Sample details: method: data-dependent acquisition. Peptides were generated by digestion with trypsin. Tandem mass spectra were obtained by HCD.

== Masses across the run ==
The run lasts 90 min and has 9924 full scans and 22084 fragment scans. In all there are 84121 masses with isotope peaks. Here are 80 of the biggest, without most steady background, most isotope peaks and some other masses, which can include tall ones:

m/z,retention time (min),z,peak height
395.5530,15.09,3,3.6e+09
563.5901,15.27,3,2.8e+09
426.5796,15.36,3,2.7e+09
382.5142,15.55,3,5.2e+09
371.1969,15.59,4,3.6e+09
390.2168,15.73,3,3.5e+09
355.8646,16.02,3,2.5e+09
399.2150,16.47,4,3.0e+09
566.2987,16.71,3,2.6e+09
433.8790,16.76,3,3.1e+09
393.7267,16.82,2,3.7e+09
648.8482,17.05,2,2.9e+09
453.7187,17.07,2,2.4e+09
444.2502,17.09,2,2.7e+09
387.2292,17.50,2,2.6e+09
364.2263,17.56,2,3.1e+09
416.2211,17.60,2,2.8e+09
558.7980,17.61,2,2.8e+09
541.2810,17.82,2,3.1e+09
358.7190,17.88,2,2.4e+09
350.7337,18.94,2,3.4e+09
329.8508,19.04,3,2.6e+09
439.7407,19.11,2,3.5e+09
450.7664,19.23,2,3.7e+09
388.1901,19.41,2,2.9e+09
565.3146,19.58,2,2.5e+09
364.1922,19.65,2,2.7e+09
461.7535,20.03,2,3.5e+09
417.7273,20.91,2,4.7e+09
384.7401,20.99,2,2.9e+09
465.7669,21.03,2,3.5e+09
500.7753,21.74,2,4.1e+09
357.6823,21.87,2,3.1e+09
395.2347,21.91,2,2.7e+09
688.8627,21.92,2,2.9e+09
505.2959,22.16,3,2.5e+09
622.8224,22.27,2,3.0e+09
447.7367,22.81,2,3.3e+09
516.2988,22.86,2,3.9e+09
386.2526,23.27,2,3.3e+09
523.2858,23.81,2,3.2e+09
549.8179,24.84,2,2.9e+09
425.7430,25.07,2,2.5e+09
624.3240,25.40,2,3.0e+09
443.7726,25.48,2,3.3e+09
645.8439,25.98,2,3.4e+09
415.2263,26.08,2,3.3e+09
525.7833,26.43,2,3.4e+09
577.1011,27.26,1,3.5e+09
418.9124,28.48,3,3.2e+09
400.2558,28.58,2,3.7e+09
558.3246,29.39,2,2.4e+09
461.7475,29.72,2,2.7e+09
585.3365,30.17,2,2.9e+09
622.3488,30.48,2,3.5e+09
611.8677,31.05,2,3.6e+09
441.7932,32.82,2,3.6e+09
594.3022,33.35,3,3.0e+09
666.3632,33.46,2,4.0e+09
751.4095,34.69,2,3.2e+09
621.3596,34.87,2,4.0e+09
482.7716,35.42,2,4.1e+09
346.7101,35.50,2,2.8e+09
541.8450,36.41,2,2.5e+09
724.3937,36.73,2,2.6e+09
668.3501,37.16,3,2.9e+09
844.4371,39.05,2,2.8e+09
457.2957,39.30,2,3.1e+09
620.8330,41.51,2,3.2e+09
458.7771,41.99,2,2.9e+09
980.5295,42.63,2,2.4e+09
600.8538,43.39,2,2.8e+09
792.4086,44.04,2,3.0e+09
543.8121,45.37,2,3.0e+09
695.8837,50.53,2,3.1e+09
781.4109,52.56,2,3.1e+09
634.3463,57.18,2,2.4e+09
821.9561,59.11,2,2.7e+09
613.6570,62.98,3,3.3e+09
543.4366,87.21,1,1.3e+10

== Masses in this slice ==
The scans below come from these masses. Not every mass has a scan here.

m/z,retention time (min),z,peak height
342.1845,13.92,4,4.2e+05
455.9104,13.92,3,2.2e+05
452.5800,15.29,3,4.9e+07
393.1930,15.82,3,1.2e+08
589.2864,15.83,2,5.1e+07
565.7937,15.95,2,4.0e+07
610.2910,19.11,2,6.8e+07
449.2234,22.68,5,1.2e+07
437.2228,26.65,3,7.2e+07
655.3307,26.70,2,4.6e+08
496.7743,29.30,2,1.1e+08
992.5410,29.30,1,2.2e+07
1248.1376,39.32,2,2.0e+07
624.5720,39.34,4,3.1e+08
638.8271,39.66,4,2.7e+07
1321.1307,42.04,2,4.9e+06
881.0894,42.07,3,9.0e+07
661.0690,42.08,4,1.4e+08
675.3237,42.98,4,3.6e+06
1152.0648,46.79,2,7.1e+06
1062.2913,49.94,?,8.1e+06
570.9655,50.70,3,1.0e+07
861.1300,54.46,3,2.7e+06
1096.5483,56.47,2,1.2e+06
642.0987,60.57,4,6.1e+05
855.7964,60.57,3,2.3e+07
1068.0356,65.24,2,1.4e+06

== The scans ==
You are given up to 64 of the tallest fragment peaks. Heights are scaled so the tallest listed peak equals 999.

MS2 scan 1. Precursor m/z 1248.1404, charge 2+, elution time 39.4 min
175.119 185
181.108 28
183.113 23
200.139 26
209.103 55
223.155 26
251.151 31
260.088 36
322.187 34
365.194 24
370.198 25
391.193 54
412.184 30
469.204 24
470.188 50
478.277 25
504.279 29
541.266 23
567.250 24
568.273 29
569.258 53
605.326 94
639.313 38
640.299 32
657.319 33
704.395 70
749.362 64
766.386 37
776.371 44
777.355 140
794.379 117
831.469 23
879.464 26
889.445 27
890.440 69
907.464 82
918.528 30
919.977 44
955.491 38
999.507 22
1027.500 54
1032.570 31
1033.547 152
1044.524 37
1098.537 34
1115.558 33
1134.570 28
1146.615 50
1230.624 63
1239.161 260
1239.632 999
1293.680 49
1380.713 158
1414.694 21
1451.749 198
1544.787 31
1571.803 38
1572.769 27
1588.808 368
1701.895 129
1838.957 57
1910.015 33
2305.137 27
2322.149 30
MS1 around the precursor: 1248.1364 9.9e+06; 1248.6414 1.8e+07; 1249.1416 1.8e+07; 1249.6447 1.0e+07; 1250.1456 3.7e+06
Ranking:
  QVSDGVAHIHASFNNTIVTITDR: 99%
Peak assignments:
175.119 185 y1
181.108 28 AH-28 internal
183.113 23 ?
200.139 26 a2
209.103 55 AH internal
223.155 26 HI-28 internal
251.151 31 HI internal
260.088 36 SDG internal
322.187 34 AHI internal
365.194 24 GVAH internal
370.198 25 ?
391.193 54 y3
412.184 30 b4-18
469.204 24 b5-18
470.188 50 b5-17
478.277 25 ?
504.279 29 y4
541.266 23 ?
567.250 24 ?
568.273 29 b6-18
569.258 53 b6-17
605.326 94 y5
639.313 38 b7-18
640.299 32 b7-17
657.319 33 b7
704.395 70 y6
749.362 64 ?
766.386 37 a8
776.371 44 b8-18
777.355 140 b8-17
794.379 117 b8
831.469 23 ?
879.464 26 a9
889.445 27 b9-18
890.440 69 b9-17
907.464 82 b9
918.528 30 y8
919.977 44 y16^2
955.491 38 y17^2
999.507 22 ?
1027.500 54 b10-17
1032.570 31 y9
1033.547 152 y19^2
1044.524 37 b10
1098.537 34 b11-17
1115.558 33 b11
1134.570 28 y21^2
1146.615 50 y10
1230.624 63 ?
1239.161 260 ?
1239.632 999 precursor-17^2
1293.680 49 y11
1380.713 158 y12
1414.694 21 ?
1451.749 198 y13
1544.787 31 ?
1571.803 38 ?
1572.769 27 ?
1588.808 368 y14
1701.895 129 y15
1838.957 57 y16
1910.015 33 ?
2305.137 27 ?
2322.149 30 ?

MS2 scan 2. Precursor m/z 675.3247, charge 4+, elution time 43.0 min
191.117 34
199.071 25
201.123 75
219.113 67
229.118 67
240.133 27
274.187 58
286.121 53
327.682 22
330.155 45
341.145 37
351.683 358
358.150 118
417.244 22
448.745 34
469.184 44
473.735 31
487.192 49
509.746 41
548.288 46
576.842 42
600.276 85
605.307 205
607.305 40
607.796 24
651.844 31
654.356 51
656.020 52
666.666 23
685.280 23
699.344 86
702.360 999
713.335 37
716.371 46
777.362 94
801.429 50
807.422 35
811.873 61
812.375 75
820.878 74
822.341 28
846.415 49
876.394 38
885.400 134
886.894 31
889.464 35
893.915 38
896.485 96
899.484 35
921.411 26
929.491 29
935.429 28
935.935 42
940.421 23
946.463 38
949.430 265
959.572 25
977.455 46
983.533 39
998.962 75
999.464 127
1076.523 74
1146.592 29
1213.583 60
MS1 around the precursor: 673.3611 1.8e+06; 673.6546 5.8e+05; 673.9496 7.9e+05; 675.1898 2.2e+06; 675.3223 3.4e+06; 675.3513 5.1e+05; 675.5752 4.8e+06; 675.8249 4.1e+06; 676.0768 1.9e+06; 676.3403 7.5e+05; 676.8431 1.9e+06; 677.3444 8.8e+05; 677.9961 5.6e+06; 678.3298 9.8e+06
Ranking:
  H[Carbamidomethyl]YEIVFMVHPDQSEQVPGMIER: 60%
  [Carbamidomethyl]-HYEIVFMVHPDQSEQVPGMIER: 10%
Peak assignments for the leading candidate:
191.117 34 ?
199.071 25 ?
201.123 75 ?
219.113 67 ?
229.118 67 ?
240.133 27 ?
274.187 58 ?
286.121 53 PGM internal
327.682 22 ?
330.155 45 a2
341.145 37 PDQ internal
351.683 358 y6^2
358.150 118 b2
417.244 22 y3
448.745 34 ?
469.184 44 b3-18
473.735 31 ?
487.192 49 b3
509.746 41 ?
548.288 46 y4
576.842 42 ?
600.276 85 b4
605.307 205 y5
607.305 40 ?
607.796 24 ?
651.844 31 ?
654.356 51 ?
656.020 52 ?
666.666 23 ?
685.280 23 PDQSEQ internal
699.344 86 b5
702.360 999 y6
713.335 37 b11^2
716.371 46 ?
777.362 94 b12^2
801.429 50 y7
807.422 35 ?
811.873 61 y14^2
812.375 75 y14^2 13C
820.878 74 b13^2
822.341 28 ?
846.415 49 b6
876.394 38 b14-18^2
885.400 134 b14^2
886.894 31 ?
889.464 35 ?
893.915 38 ?
896.485 96 ?
899.484 35 ?
921.411 26 ?
929.491 29 y8
935.429 28 ?
935.935 42 ?
940.421 23 b15-18^2
946.463 38 ?
949.430 265 b15^2
959.572 25 ?
977.455 46 b7
983.533 39 ?
998.962 75 b16^2
999.464 127 b16^2 13C
1076.523 74 b8
1146.592 29 ?
1213.583 60 b9

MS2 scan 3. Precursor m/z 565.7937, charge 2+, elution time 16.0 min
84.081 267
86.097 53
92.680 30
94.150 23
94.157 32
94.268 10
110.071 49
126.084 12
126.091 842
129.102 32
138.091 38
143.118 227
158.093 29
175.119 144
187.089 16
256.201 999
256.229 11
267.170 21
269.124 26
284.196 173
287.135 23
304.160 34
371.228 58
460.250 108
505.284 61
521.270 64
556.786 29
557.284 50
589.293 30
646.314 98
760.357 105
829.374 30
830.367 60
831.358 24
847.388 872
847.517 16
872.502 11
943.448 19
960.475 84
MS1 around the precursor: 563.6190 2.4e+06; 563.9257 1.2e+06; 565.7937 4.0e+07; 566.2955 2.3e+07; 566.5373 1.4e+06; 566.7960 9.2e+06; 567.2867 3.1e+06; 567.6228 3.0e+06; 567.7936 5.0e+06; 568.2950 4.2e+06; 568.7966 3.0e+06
Ranking:
  K[Acetyl]ISNGEGVER: 85%
  [Acetyl]-KISNGEGVER: 5%
Peak assignments for the leading candidate:
84.081 267 ?
86.097 53 Imm-L/I
92.680 30 ?
94.150 23 ?
94.157 32 ?
94.268 10 ?
110.071 49 ?
126.084 12 ?
126.091 842 Imm-K(ac)-17
129.102 32 ?
138.091 38 ?
143.118 227 a1
158.093 29 y1-17
175.119 144 y1
187.089 16 ?
256.201 999 a2
256.229 11 ?
267.170 21 b2-17
269.124 26 ?
284.196 173 b2
287.135 23 y2-17
304.160 34 y2
371.228 58 b3
460.250 108 y4
505.284 61 ?
521.270 64 ?
556.786 29 precursor-18^2
557.284 50 precursor-17^2
589.293 30 y5
646.314 98 y6
760.357 105 y7
829.374 30 y8-18
830.367 60 y8-17
831.358 24 ?
847.388 872 y8
847.517 16 ?
872.502 11 ?
943.448 19 y9-17
960.475 84 y9

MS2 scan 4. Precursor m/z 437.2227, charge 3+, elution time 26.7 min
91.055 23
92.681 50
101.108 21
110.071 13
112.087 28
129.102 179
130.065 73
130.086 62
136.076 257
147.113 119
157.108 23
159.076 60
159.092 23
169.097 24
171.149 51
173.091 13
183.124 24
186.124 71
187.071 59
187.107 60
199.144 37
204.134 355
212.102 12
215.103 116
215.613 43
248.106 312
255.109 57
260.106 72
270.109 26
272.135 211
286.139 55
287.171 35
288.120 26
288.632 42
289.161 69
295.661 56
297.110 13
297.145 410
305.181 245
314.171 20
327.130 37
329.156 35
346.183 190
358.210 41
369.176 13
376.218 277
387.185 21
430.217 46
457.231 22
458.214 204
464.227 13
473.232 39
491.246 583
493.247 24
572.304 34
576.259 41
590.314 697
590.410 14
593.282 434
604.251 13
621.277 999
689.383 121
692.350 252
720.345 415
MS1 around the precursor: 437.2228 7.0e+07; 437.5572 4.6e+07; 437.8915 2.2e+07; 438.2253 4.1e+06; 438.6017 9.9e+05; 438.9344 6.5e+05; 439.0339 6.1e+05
Ranking:
  RDWYVVDATGK: 99%
Peak assignments:
91.055 23 ?
92.681 50 ?
101.108 21 Imm-K
110.071 13 ?
112.087 28 Imm-R-17
129.102 179 y1-18
130.065 73 ?
130.086 62 y1-17
136.076 257 Imm-Y
147.113 119 y1
157.108 23 ?
159.076 60 TG internal
159.092 23 Imm-W
169.097 24 ?
171.149 51 VV-28 internal
173.091 13 AT internal
183.124 24 ?
186.124 71 y2-18
187.071 59 DA internal
187.107 60 y2-17
199.144 37 VV internal
204.134 355 y2
212.102 12 ?
215.103 116 VD internal
215.613 43 ?
248.106 312 ?
255.109 57 b2-17
260.106 72 ?
270.109 26 DAT-18 internal
272.135 211 b2
286.139 55 VDA internal
287.171 35 y3-18
288.120 26 DAT internal
288.632 42 ?
289.161 69 ?
295.661 56 y6^2
297.110 13 ?
297.145 410 ?
305.181 245 y3
314.171 20 VVD internal
327.130 37 ?
329.156 35 ?
346.183 190 ?
358.210 41 y4-18
369.176 13 ?
376.218 277 y4
387.185 21 VDAT internal
430.217 46 a3
457.231 22 ?
458.214 204 b3
464.227 13 ?
473.232 39 y5-18
491.246 583 y5
493.247 24 ?
572.304 34 y6-18
576.259 41 ?
590.314 697 y6
590.410 14 ?
593.282 434 a4
604.251 13 b4-17
621.277 999 b4
689.383 121 y7
692.350 252 a5
720.345 415 b5

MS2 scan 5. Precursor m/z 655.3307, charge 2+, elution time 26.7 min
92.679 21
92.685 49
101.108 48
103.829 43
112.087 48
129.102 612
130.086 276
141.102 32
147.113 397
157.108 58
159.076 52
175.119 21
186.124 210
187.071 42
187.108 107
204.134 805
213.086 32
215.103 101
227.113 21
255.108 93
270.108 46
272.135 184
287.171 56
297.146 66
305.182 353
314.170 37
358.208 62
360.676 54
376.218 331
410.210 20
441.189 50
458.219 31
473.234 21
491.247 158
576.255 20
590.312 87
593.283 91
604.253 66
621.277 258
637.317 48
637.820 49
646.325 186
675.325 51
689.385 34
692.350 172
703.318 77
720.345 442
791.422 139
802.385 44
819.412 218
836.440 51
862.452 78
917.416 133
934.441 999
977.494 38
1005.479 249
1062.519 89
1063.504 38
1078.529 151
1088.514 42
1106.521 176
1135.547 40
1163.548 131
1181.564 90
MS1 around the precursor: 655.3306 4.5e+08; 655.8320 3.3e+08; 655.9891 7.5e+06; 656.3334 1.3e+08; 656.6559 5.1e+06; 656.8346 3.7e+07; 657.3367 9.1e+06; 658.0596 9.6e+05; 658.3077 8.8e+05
The same neutral mass as scan 4, at another charge and at about the same time. The peaks in common include scan 4's b5, y1, y2, y3, y4, y5, y6 and y7.
Ranking:
  RDWYVVDATGK: 99%
Peak assignments:
92.679 21 ?
92.685 49 ?
101.108 48 Imm-K
103.829 43 ?
112.087 48 Imm-R-17
129.102 612 y1-18
130.086 276 y1-17
141.102 32 ?
147.113 397 y1
157.108 58 ?
159.076 52 TG internal
175.119 21 ?
186.124 210 y2-18
187.071 42 DA internal
187.108 107 y2-17
204.134 805 y2
213.086 32 ?
215.103 101 VD internal
227.113 21 ?
255.108 93 b2-17
270.108 46 ?
272.135 184 b2
287.171 56 y3-18
297.146 66 ?
305.182 353 y3
314.170 37 VVD internal
358.208 62 y4-18
360.676 54 b5^2
376.218 331 y4
410.210 20 b6^2
441.189 50 b3-17
458.219 31 b3
473.234 21 y5-18
491.247 158 y5
576.255 20 ?
590.312 87 y6
593.283 91 a4
604.253 66 b4-17
621.277 258 b4
637.317 48 ?
637.820 49 ?
646.325 186 precursor-18^2
675.325 51 ?
689.385 34 y7
692.350 172 a5
703.318 77 b5-17
720.345 442 b5
791.422 139 a6
802.385 44 b6-17
819.412 218 b6
836.440 51 ?
862.452 78 ?
917.416 133 b7-17
934.441 999 b7
977.494 38 ?
1005.479 249 b8
1062.519 89 ?
1063.504 38 ?
1078.529 151 a9
1088.514 42 b9-18
1106.521 176 b9
1135.547 40 y10-18
1163.548 131 b10
1181.564 90 ?

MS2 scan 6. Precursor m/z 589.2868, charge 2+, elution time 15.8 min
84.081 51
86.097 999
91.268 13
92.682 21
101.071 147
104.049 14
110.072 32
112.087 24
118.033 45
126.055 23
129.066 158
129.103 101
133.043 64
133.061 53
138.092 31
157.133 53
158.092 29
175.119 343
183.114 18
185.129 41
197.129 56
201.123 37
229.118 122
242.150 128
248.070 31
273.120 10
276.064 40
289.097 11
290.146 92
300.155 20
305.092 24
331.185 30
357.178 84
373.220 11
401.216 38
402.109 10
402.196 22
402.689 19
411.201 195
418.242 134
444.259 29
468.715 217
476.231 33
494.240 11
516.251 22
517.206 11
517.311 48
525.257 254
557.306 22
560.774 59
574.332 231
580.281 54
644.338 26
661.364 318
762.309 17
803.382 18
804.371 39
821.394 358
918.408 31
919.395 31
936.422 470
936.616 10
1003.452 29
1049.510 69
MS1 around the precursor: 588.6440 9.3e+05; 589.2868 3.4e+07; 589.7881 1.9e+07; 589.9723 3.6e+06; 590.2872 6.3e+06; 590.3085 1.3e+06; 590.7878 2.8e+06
Ranking:
  GALDC[Carbamidomethyl]SGVKDR: 99%
Peak assignments:
84.081 51 Imm-K-17
86.097 999 Imm-L/I
91.268 13 ?
92.682 21 ?
101.071 147 a2
104.049 14 ?
110.072 32 ?
112.087 24 Imm-R-17
118.033 45 ?
126.055 23 ?
129.066 158 b2
129.103 101 ?
133.043 64 Imm-C(cam)
133.061 53 ?
138.092 31 ?
157.133 53 AL-28 internal
158.092 29 y1-17
175.119 343 y1
183.114 18 ?
185.129 41 AL internal
197.129 56 ?
201.123 37 LD-28 internal
229.118 122 LD internal
242.150 128 b3
248.070 31 C[Carbamidomethyl]S internal
273.120 10 y2-17
276.064 40 DC[Carbamidomethyl] internal
289.097 11 ?
290.146 92 y2
300.155 20 ALD internal
305.092 24 C[Carbamidomethyl]SG internal
331.185 30 y6^2
357.178 84 b4
373.220 11 ?
401.216 38 y3-17
402.109 10 ?
402.196 22 y7-18^2
402.689 19 y7-17^2
411.201 195 y7^2
418.242 134 y3
444.259 29 ?
468.715 217 y8^2
476.231 33 ?
494.240 11 ?
516.251 22 y9-18^2
517.206 11 b5
517.311 48 y4
525.257 254 y9^2
557.306 22 y5-17
560.774 59 y10^2
574.332 231 y5
580.281 54 precursor-18^2
644.338 26 y6-17
661.364 318 y6
762.309 17 ?
803.382 18 y7-18
804.371 39 y7-17
821.394 358 y7
918.408 31 y8-18
919.395 31 y8-17
936.422 470 y8
936.616 10 ?
1003.452 29 b10
1049.510 69 y9

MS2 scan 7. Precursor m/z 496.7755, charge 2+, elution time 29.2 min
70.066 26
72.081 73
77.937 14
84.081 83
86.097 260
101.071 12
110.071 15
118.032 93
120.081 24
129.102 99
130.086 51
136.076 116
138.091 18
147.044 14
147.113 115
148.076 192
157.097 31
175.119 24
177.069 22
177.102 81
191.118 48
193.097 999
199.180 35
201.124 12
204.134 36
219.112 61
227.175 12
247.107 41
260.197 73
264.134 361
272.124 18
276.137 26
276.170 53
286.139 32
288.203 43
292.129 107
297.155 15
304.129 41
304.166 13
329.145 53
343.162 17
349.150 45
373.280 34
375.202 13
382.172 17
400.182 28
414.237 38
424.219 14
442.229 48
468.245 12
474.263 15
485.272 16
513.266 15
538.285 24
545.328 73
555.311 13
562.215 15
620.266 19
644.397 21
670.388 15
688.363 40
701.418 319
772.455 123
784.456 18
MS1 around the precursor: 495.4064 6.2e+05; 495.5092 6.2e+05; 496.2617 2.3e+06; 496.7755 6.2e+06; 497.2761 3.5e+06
Ranking:
  [Carbamidomethyl]-YAGVGDIIK: 85%
Peak assignments:
70.066 26 ?
72.081 73 Imm-V
77.937 14 ?
84.081 83 Imm-K-17
86.097 260 Imm-L/I
101.071 12 ?
110.071 15 ?
118.032 93 ?
120.081 24 ?
129.102 99 y1-18
130.086 51 y1-17
136.076 116 Imm-Y
138.091 18 ?
147.044 14 ?
147.113 115 y1
148.076 192 ?
157.097 31 GV internal
175.119 24 ?
177.069 22 ?
177.102 81 ?
191.118 48 ?
193.097 999 a1
199.180 35 II-28 internal
201.124 12 ?
204.134 36 ?
219.112 61 ?
227.175 12 II internal
247.107 41 ?
260.197 73 y2
264.134 361 a2
272.124 18 VGD internal
276.137 26 ?
276.170 53 ?
286.139 32 GDI internal
288.203 43 ?
292.129 107 b2
297.155 15 ?
304.129 41 ?
304.166 13 ?
329.145 53 GVGD internal
343.162 17 ?
349.150 45 b3
373.280 34 y3
375.202 13 ?
382.172 17 ?
400.182 28 ?
414.237 38 ?
424.219 14 ?
442.229 48 ?
468.245 12 ?
474.263 15 ?
485.272 16 ?
513.266 15 ?
538.285 24 ?
545.328 73 y5
555.311 13 ?
562.215 15 ?
620.266 19 b6
644.397 21 y6
670.388 15 ?
688.363 40 ?
701.418 319 y7
772.455 123 y8
784.456 18 ?

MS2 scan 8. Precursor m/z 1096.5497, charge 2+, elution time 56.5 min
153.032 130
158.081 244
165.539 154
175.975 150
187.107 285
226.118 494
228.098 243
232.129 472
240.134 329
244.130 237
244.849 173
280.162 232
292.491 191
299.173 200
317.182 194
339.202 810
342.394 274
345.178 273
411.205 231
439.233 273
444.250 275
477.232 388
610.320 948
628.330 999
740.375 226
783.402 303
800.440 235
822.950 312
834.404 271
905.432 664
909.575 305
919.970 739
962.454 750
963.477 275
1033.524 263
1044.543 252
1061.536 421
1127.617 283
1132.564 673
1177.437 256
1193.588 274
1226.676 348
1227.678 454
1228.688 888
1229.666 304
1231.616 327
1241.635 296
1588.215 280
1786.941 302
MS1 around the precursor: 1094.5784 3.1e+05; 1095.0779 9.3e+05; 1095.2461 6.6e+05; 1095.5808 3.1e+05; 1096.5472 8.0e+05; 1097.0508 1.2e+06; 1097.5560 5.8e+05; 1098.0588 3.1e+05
Ranking:
  [Carbamidomethyl]-VSISTTMGAGVAVDQAGLSASVN: 40%
Peak assignments:
153.032 130 ?
158.081 244 ?
165.539 154 ?
175.975 150 ?
187.107 285 ?
226.118 494 b2-18
228.098 243 ?
232.129 472 y2
240.134 329 ?
244.130 237 b2
244.849 173 ?
280.162 232 ?
292.491 191 ?
299.173 200 AGVA internal
317.182 194 ?
339.202 810 b3-18
342.394 274 ?
345.178 273 SASV internal
411.205 231 ?
439.233 273 ?
444.250 275 b4
477.232 388 y5
610.320 948 ?
628.330 999 b6-18
740.375 226 ?
783.402 303 ?
800.440 235 ?
822.950 312 ?
834.404 271 b8
905.432 664 b9
909.575 305 ?
919.970 739 ?
962.454 750 b10
963.477 275 ?
1033.524 263 ?
1044.543 252 ?
1061.536 421 b11
1127.617 283 ?
1132.564 673 b12
1177.437 256 ?
1193.588 274 ?
1226.676 348 ?
1227.678 454 ?
1228.688 888 ?
1229.666 304 ?
1231.616 327 b13
1241.635 296 ?
1588.215 280 ?
1786.941 302 ?

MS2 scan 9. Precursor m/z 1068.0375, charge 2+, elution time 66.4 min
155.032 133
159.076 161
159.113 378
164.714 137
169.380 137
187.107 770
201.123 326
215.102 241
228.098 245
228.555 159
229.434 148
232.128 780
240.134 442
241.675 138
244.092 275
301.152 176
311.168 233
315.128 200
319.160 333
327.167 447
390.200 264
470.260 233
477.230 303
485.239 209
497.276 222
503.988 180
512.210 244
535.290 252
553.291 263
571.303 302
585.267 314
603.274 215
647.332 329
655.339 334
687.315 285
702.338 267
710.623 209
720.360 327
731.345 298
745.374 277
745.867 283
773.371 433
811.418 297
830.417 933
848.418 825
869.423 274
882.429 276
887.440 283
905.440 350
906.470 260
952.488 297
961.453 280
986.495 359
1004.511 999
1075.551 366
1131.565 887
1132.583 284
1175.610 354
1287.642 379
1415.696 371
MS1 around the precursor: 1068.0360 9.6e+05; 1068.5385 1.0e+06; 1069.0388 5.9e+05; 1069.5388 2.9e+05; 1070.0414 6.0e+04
Ranking:
  VSISTTMGAGVAVDQAGLSASVN: 99%
Peak assignments:
155.032 133 ?
159.076 161 SA internal
159.113 378 a2
164.714 137 ?
169.380 137 ?
187.107 770 b2
201.123 326 SI internal
215.102 241 y2-17
228.098 245 ?
228.555 159 ?
229.434 148 ?
232.128 780 y2
240.134 442 ?
241.675 138 ?
244.092 275 DQ internal
301.152 176 y3-18
311.168 233 ?
315.128 200 DQA internal
319.160 333 y3
327.167 447 ?
390.200 264 y4
470.260 233 b5-18
477.230 303 y5
485.239 209 ?
497.276 222 ?
503.988 180 ?
512.210 244 ?
535.290 252 ?
553.291 263 ?
571.303 302 b6-18
585.267 314 ?
603.274 215 ?
647.332 329 y7
655.339 334 ?
687.315 285 ?
702.338 267 b7-18
710.623 209 ?
720.360 327 b7
731.345 298 ?
745.374 277 ?
745.867 283 ?
773.371 433 ?
811.418 297 ?
830.417 933 b9-18
848.418 825 b9
869.423 274 ?
882.429 276 ?
887.440 283 b10-18
905.440 350 b10
906.470 260 ?
952.488 297 ?
961.453 280 y10
986.495 359 b11-18
1004.511 999 b11
1075.551 366 b12
1131.565 887 y12
1132.583 284 ?
1175.610 354 ?
1287.642 379 y14
1415.696 371 y16

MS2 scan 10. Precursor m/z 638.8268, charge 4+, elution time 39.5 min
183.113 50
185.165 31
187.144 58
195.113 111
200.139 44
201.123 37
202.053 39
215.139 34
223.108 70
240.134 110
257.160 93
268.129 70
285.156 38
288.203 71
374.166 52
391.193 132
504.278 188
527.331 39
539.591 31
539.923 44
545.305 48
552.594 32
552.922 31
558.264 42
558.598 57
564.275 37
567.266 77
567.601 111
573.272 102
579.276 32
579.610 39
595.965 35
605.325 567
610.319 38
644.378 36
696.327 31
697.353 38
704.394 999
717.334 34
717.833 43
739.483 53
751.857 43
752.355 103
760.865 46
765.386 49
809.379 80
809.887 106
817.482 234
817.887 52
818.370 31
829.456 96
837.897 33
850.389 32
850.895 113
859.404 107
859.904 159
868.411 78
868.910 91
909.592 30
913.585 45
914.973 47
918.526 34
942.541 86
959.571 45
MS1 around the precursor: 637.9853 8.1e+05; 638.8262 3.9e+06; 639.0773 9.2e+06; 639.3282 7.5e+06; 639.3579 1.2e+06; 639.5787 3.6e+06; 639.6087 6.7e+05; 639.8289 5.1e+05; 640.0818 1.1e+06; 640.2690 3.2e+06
Ranking:
  [Carbamidomethyl]-QVSDGVAHIHASFNNTIVTITDR: 35%
Peak assignments:
183.113 50 VT-18 internal
185.165 31 ?
187.144 58 TI-28 internal
195.113 111 ?
200.139 44 ?
201.123 37 VT internal
202.053 39 ?
215.139 34 TI internal
223.108 70 ?
240.134 110 ?
257.160 93 a2
268.129 70 b2-17
285.156 38 b2
288.203 71 ?
374.166 52 y3-17
391.193 132 y3
504.278 188 y4
527.331 39 ?
539.591 31 ?
539.923 44 ?
545.305 48 ?
552.594 32 ?
552.922 31 ?
558.264 42 ?
558.598 57 ?
564.275 37 ?
567.266 77 ?
567.601 111 ?
573.272 102 ?
579.276 32 b16^3
579.610 39 b16^3 13C
595.965 35 ?
605.325 567 y5
610.319 38 ?
644.378 36 ?
696.327 31 b7-18
697.353 38 ?
704.394 999 y6
717.334 34 ?
717.833 43 ?
739.483 53 ?
751.857 43 b14-18^2
752.355 103 b14-17^2
760.865 46 b14^2
765.386 49 ?
809.379 80 b15-17^2
809.887 106 b15-17^2 13C
817.482 234 y7
817.887 52 b15^2
818.370 31 ?
829.456 96 ?
837.897 33 ?
850.389 32 ?
850.895 113 ?
859.404 107 b16-18^2
859.904 159 b16-17^2
868.411 78 b16^2
868.910 91 b16^2 13C
909.592 30 ?
913.585 45 ?
914.973 47 ?
918.526 34 y8
942.541 86 ?
959.571 45 ?

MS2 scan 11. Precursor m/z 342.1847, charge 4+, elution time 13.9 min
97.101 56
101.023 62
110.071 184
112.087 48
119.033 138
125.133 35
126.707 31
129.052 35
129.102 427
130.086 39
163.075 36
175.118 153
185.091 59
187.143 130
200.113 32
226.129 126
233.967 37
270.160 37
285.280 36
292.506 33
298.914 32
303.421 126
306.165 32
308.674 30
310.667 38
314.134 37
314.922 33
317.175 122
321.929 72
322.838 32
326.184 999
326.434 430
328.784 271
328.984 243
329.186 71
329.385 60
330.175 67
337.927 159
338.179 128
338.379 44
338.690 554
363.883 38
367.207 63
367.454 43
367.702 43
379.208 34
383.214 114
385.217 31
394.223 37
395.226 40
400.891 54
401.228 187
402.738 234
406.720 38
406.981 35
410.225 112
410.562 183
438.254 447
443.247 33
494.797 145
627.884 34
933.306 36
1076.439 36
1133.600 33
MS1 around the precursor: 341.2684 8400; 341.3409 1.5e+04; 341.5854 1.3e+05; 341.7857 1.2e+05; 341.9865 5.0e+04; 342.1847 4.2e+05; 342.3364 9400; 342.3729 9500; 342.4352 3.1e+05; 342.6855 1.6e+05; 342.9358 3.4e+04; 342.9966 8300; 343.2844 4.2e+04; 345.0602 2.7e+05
Ranking:
  M[Oxidation]ETIAKHRHAR: 99%
Peak assignments:
97.101 56 ?
101.023 62 ?
110.071 184 Imm-H
112.087 48 Imm-R-17
119.033 138 ?
125.133 35 ?
126.707 31 ?
129.052 35 ?
129.102 427 ?
130.086 39 ?
163.075 36 ?
175.118 153 y1
185.091 59 ?
187.143 130 ?
200.113 32 ?
226.129 126 y5^3
233.967 37 ?
270.160 37 y4^2
285.280 36 ?
292.506 33 y7^3
298.914 32 ?
303.421 126 ?
306.165 32 ?
308.674 30 ?
310.667 38 ?
314.134 37 b3-64
314.922 33 ?
317.175 122 ?
321.929 72 ?
322.838 32 ?
326.184 999 precursor-64^4
326.434 430 precursor-64^4 13C
328.784 271 ?
328.984 243 ?
329.186 71 ?
329.385 60 ?
330.175 67 y5-17^2
337.927 159 precursor-17^4
338.179 128 precursor-17^4 13C
338.379 44 ?
338.690 554 y5^2
363.883 38 y9^3
367.207 63 ?
367.454 43 ?
367.702 43 ?
379.208 34 ?
383.214 114 y3
385.217 31 ?
394.223 37 y6-17^2
395.226 40 ?
400.891 54 ?
401.228 187 ?
402.738 234 y6^2
406.720 38 ?
406.981 35 ?
410.225 112 ?
410.562 183 ?
438.254 447 y7^2
443.247 33 ?
494.797 145 y8^2
627.884 34 ?
933.306 36 ?
1076.439 36 ?
1133.600 33 ?

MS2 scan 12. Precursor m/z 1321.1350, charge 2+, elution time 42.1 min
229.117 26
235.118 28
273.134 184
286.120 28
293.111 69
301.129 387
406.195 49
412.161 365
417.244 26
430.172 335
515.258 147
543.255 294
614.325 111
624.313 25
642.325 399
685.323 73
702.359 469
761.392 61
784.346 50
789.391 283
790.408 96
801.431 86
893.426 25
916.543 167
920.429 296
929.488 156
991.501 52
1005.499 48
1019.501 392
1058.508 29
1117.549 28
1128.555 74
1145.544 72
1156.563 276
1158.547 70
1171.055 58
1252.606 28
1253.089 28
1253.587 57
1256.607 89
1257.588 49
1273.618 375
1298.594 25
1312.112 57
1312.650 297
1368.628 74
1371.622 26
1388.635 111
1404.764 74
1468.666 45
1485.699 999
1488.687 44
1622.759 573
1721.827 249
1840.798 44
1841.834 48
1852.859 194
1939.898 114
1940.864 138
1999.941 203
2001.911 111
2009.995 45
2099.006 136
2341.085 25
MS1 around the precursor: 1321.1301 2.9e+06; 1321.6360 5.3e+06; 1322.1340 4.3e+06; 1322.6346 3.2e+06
Ranking:
  HYEIVFMVHPDQSEQVPGMIER: 99%
Peak assignments:
229.117 26 ?
235.118 28 HP internal
273.134 184 a2
286.120 28 PGM internal
293.111 69 YE internal
301.129 387 b2
406.195 49 YEI internal
412.161 365 b3-18
417.244 26 y3
430.172 335 b3
515.258 147 a4
543.255 294 b4
614.325 111 a5
624.313 25 b5-18
642.325 399 b5
685.323 73 ?
702.359 469 y6
761.392 61 a6
784.346 50 ?
789.391 283 b6
790.408 96 ?
801.431 86 y7
893.426 25 ?
916.543 167 ?
920.429 296 b7
929.488 156 y8
991.501 52 a8
1005.499 48 ?
1019.501 392 b8
1058.508 29 ?
1117.549 28 ?
1128.555 74 ?
1145.544 72 ?
1156.563 276 b9
1158.547 70 ?
1171.055 58 y20^2
1252.606 28 y21^2
1253.089 28 ?
1253.587 57 ?
1256.607 89 y11-17
1257.588 49 ?
1273.618 375 y11
1298.594 25 ?
1312.112 57 precursor-18^2
1312.650 297 ?
1368.628 74 b11
1371.622 26 y12-17
1388.635 111 y12
1404.764 74 ?
1468.666 45 y13-17
1485.699 999 y13
1488.687 44 ?
1622.759 573 y14
1721.827 249 y15
1840.798 44 ?
1841.834 48 ?
1852.859 194 y16
1939.898 114 b16
1940.864 138 ?
1999.941 203 y17
2001.911 111 ?
2009.995 45 ?
2099.006 136 y18
2341.085 25 ?

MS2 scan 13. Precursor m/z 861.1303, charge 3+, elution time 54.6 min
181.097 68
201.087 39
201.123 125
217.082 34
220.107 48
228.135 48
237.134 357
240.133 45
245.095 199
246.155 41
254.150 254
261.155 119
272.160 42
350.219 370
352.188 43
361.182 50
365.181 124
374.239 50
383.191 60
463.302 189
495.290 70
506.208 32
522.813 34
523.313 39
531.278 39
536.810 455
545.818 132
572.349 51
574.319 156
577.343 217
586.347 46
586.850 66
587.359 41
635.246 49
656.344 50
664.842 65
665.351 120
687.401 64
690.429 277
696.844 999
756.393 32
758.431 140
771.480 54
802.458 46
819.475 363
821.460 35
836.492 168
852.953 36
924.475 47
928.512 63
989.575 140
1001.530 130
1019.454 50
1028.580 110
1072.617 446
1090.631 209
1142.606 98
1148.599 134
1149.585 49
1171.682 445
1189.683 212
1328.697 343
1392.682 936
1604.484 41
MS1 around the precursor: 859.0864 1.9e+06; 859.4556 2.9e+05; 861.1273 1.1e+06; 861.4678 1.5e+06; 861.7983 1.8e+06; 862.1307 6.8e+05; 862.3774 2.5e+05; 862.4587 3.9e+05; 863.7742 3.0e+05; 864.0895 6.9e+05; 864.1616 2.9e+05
Ranking:
  VHIINLEK[Acetyl]TVPM[Oxidation]FNEALAELNK: 85%
  VHIINLEK[Acetyl]TVP[Oxidation]MFNEALAELNK: 5%
Peak assignments for the leading candidate:
181.097 68 ?
201.087 39 EA internal
201.123 125 TV internal
217.082 34 ?
220.107 48 ?
228.135 48 IN internal
237.134 357 b2
240.133 45 ?
245.095 199 PM[Oxidation] internal
246.155 41 ?
254.150 254 K[Acetyl]T-18 internal
261.155 119 y2
272.160 42 K[Acetyl]T internal
350.219 370 b3
352.188 43 ?
361.182 50 ?
365.181 124 ?
374.239 50 y3
383.191 60 ?
463.302 189 b4
495.290 70 b8^2
506.208 32 PM[Oxidation]FN internal
522.813 34 ?
523.313 39 ?
531.278 39 ?
536.810 455 b9-18^2
545.818 132 b9^2
572.349 51 ?
574.319 156 y5
577.343 217 b5
586.347 46 b10-18^2
586.850 66 b10-18^2 13C
587.359 41 ?
635.246 49 PM[Oxidation]FNE internal
656.344 50 ?
664.842 65 y12-64^2
665.351 120 ?
687.401 64 y6
690.429 277 b6
696.844 999 y12^2
756.393 32 ?
758.431 140 y7
771.480 54 ?
802.458 46 ?
819.475 363 b7
821.460 35 ?
836.492 168 ?
852.953 36 ?
924.475 47 ?
928.512 63 ?
989.575 140 b8
1001.530 130 y9
1019.454 50 ?
1028.580 110 ?
1072.617 446 b9-18
1090.631 209 b9
1142.606 98 ?
1148.599 134 y10
1149.585 49 ?
1171.682 445 b10-18
1189.683 212 b10
1328.697 343 ?
1392.682 936 y12
1604.484 41 ?

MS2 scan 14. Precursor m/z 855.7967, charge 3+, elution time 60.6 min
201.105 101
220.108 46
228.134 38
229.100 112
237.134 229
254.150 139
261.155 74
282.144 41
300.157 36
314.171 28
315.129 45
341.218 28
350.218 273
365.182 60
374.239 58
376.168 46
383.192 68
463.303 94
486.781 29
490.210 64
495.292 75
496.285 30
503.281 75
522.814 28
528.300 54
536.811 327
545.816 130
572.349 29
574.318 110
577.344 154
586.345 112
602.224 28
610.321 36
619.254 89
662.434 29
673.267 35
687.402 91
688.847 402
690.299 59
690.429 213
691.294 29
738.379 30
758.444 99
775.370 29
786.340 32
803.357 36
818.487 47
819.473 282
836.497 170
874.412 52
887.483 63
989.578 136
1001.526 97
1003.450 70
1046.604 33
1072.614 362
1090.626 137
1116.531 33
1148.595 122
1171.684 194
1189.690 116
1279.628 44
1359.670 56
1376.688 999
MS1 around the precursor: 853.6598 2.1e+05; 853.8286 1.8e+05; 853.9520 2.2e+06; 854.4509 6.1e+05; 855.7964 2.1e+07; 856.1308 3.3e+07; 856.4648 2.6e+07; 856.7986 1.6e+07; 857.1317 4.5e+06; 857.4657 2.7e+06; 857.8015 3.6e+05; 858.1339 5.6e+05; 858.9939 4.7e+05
Relative to scan 13, this peptide measures about 16.00 Da lighter. Recurring here: scan 13's b10, y2, y3, y5, y6, y7, y9 and y10. Shifted by that mass, divided by the ion's charge: that scan's y12 to 1376.688, y12^2 to 688.847.
Ranking:
  VHIINLEK[Acetyl]TVPMFNEALAELNK: 90%
Peak assignments:
201.105 101 PM-28 internal
220.108 46 ?
228.134 38 IN internal
229.100 112 PM internal
237.134 229 b2
254.150 139 ?
261.155 74 y2
282.144 41 EK[Acetyl]-18 internal
300.157 36 EK[Acetyl] internal
314.171 28 EAL internal
315.129 45 NEA internal
341.218 28 IIN internal
350.218 273 b3
365.182 60 ?
374.239 58 y3
376.168 46 PMF internal
383.192 68 ?
463.303 94 b4
486.781 29 b8-17^2
490.210 64 PMFN internal
495.292 75 b8^2
496.285 30 ?
503.281 75 y4
522.814 28 ?
528.300 54 ?
536.811 327 b9-18^2
545.816 130 b9^2
572.349 29 ?
574.318 110 y5
577.344 154 b5
586.345 112 b10-18^2
602.224 28 ?
610.321 36 ?
619.254 89 PMFNE internal
662.434 29 a6
673.267 35 ?
687.402 91 y6
688.847 402 y12^2
690.299 59 ?
690.429 213 b6
691.294 29 ?
738.379 30 y13^2
758.444 99 y7
775.370 29 ?
786.340 32 ?
803.357 36 ?
818.487 47 ?
819.473 282 b7
836.497 170 ?
874.412 52 ?
887.483 63 y8
989.578 136 b8
1001.526 97 y9
1003.450 70 ?
1046.604 33 ?
1072.614 362 b9-18
1090.626 137 b9
1116.531 33 ?
1148.595 122 y10
1171.684 194 b10-18
1189.690 116 b10
1279.628 44 y11
1359.670 56 y12-17
1376.688 999 y12

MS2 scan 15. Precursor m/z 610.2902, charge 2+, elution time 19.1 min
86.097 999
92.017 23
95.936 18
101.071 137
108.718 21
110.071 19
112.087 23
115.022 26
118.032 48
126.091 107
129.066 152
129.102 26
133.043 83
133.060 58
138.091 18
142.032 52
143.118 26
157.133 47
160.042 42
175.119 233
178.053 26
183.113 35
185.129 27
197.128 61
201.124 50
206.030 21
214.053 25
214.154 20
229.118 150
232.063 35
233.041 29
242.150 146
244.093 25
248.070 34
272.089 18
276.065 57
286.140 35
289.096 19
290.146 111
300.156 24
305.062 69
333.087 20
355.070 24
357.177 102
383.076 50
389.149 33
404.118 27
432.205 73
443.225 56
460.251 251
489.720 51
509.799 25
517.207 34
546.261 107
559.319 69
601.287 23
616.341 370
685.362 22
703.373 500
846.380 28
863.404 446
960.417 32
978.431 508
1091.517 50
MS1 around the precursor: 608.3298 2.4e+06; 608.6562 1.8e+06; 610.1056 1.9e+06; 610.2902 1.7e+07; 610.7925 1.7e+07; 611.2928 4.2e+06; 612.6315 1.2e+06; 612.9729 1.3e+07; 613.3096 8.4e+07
Relative to scan 6, the neutral mass is about 42.01 Da heavier. Recurring here: scan 6's b2, b3, b4, b5, y1 and y2. Moved by the same mass: scan 6's y3 to 460.251, y4 to 559.319, y5 to 616.341, y6 to 703.373, y7 to 863.404.
Ranking:
  GALDC[Carbamidomethyl]SGVK[Acetyl]DR: 90%
Peak assignments:
86.097 999 Imm-L/I
92.017 23 ?
95.936 18 ?
101.071 137 a2
108.718 21 ?
110.071 19 ?
112.087 23 Imm-R-17
115.022 26 ?
118.032 48 ?
126.091 107 Imm-K(ac)-17
129.066 152 b2
129.102 26 ?
133.043 83 Imm-C(cam)
133.060 58 ?
138.091 18 ?
142.032 52 ?
143.118 26 Imm-K(ac)
157.133 47 AL-28 internal
160.042 42 ?
175.119 233 y1
178.053 26 ?
183.113 35 ?
185.129 27 AL internal
197.128 61 ?
201.124 50 LD-28 internal
206.030 21 ?
214.053 25 ?
214.154 20 a3
229.118 150 LD internal
232.063 35 ?
233.041 29 ?
242.150 146 b3
244.093 25 ?
248.070 34 C[Carbamidomethyl]S internal
272.089 18 ?
276.065 57 DC[Carbamidomethyl] internal
286.140 35 K[Acetyl]D internal
289.096 19 ?
290.146 111 y2
300.156 24 ALD internal
305.062 69 ?
333.087 20 ?
355.070 24 ?
357.177 102 b4
383.076 50 ?
389.149 33 LDC[Carbamidomethyl] internal
404.118 27 ?
432.205 73 y7^2
443.225 56 y3-17
460.251 251 y3
489.720 51 y8^2
509.799 25 ?
517.207 34 b5
546.261 107 y9^2
559.319 69 y4
601.287 23 precursor-18^2
616.341 370 y5
685.362 22 y6-18
703.373 500 y6
846.380 28 y7-17
863.404 446 y7
960.417 32 y8-18
978.431 508 y8
1091.517 50 y9

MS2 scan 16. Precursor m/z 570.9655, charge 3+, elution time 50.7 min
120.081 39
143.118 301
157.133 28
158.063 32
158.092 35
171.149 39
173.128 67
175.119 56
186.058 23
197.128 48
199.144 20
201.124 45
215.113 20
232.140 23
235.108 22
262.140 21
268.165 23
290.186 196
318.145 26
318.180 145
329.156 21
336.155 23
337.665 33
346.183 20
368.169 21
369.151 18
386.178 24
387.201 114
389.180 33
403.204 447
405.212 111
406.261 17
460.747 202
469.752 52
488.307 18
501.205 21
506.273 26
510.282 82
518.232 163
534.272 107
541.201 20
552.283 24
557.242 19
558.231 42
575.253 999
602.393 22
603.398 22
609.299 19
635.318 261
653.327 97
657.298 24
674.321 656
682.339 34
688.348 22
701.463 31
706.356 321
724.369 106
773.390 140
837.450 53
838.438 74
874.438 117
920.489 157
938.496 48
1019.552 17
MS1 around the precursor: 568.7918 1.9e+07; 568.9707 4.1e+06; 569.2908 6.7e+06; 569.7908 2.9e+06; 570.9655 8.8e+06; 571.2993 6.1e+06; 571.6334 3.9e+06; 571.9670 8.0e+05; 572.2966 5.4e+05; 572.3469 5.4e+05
Ranking:
  [Carbamidomethyl]-IFSFTALTVVGDGNGR: 70%
Peak assignments:
120.081 39 Imm-F
143.118 301 a1
157.133 28 ?
158.063 32 ?
158.092 35 y1-17
171.149 39 VV-28 internal
173.128 67 TV-28 internal
175.119 56 y1
186.058 23 ?
197.128 48 ?
199.144 20 VV internal
201.124 45 TV internal
215.113 20 y2-17
232.140 23 y2
235.108 22 FS internal
262.140 21 ?
268.165 23 ?
290.186 196 a2
318.145 26 SFT-18 internal
318.180 145 b2
329.156 21 y3-17
336.155 23 SFT internal
337.665 33 y7^2
346.183 20 y3
368.169 21 ?
369.151 18 ?
386.178 24 y4-17
387.201 114 y8^2
389.180 33 ?
403.204 447 y4
405.212 111 b3
406.261 17 ?
460.747 202 ?
469.752 52 ?
488.307 18 ?
501.205 21 y5-17
506.273 26 ?
510.282 82 ?
518.232 163 y5
534.272 107 b4-18
541.201 20 ?
552.283 24 b4
557.242 19 y6-18
558.231 42 y6-17
575.253 999 y6
602.393 22 ?
603.398 22 ?
609.299 19 ?
635.318 261 b5-18
653.327 97 b5
657.298 24 y7-17
674.321 656 y7
682.339 34 ?
688.348 22 y14-18^2
701.463 31 ?
706.356 321 b6-18
724.369 106 b6
773.390 140 y8
837.450 53 b7
838.438 74 ?
874.438 117 y9
920.489 157 b8-18
938.496 48 b8
1019.552 17 b9-18

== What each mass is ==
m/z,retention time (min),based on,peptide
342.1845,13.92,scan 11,M[Oxidation]ETIAKHRHAR
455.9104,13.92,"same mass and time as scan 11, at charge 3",M[Oxidation]ETIAKHRHAR
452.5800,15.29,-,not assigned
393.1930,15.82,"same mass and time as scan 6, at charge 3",GALDC[Carbamidomethyl]SGVKDR
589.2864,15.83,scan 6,GALDC[Carbamidomethyl]SGVKDR
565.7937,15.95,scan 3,K[Acetyl]ISNGEGVER (site uncertain)
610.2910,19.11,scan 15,GALDC[Carbamidomethyl]SGVK[Acetyl]DR
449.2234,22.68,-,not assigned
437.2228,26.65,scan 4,RDWYVVDATGK
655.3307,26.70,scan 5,RDWYVVDATGK
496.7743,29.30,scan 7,[Carbamidomethyl]-YAGVGDIIK
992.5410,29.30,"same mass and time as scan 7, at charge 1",[Carbamidomethyl]-YAGVGDIIK
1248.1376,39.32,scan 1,QVSDGVAHIHASFNNTIVTITDR
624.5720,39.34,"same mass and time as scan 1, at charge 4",QVSDGVAHIHASFNNTIVTITDR
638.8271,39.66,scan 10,[Carbamidomethyl]-QVSDGVAHIHASFNNTIVTITDR (only a guess)
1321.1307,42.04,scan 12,HYEIVFMVHPDQSEQVPGMIER
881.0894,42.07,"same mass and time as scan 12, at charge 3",HYEIVFMVHPDQSEQVPGMIER
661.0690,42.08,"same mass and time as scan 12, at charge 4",HYEIVFMVHPDQSEQVPGMIER
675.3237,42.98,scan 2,H[Carbamidomethyl]YEIVFMVHPDQSEQVPGMIER (uncertain)
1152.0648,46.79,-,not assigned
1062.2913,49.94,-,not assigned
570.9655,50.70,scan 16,[Carbamidomethyl]-IFSFTALTVVGDGNGR (uncertain)
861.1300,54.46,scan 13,VHIINLEK[Acetyl]TVPM[Oxidation]FNEALAELNK (site uncertain)
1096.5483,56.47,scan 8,[Carbamidomethyl]-VSISTTMGAGVAVDQAGLSASVN (only a guess)
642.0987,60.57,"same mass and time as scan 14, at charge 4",VHIINLEK[Acetyl]TVPMFNEALAELNK
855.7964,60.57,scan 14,VHIINLEK[Acetyl]TVPMFNEALAELNK
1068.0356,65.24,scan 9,VSISTTMGAGVAVDQAGLSASVN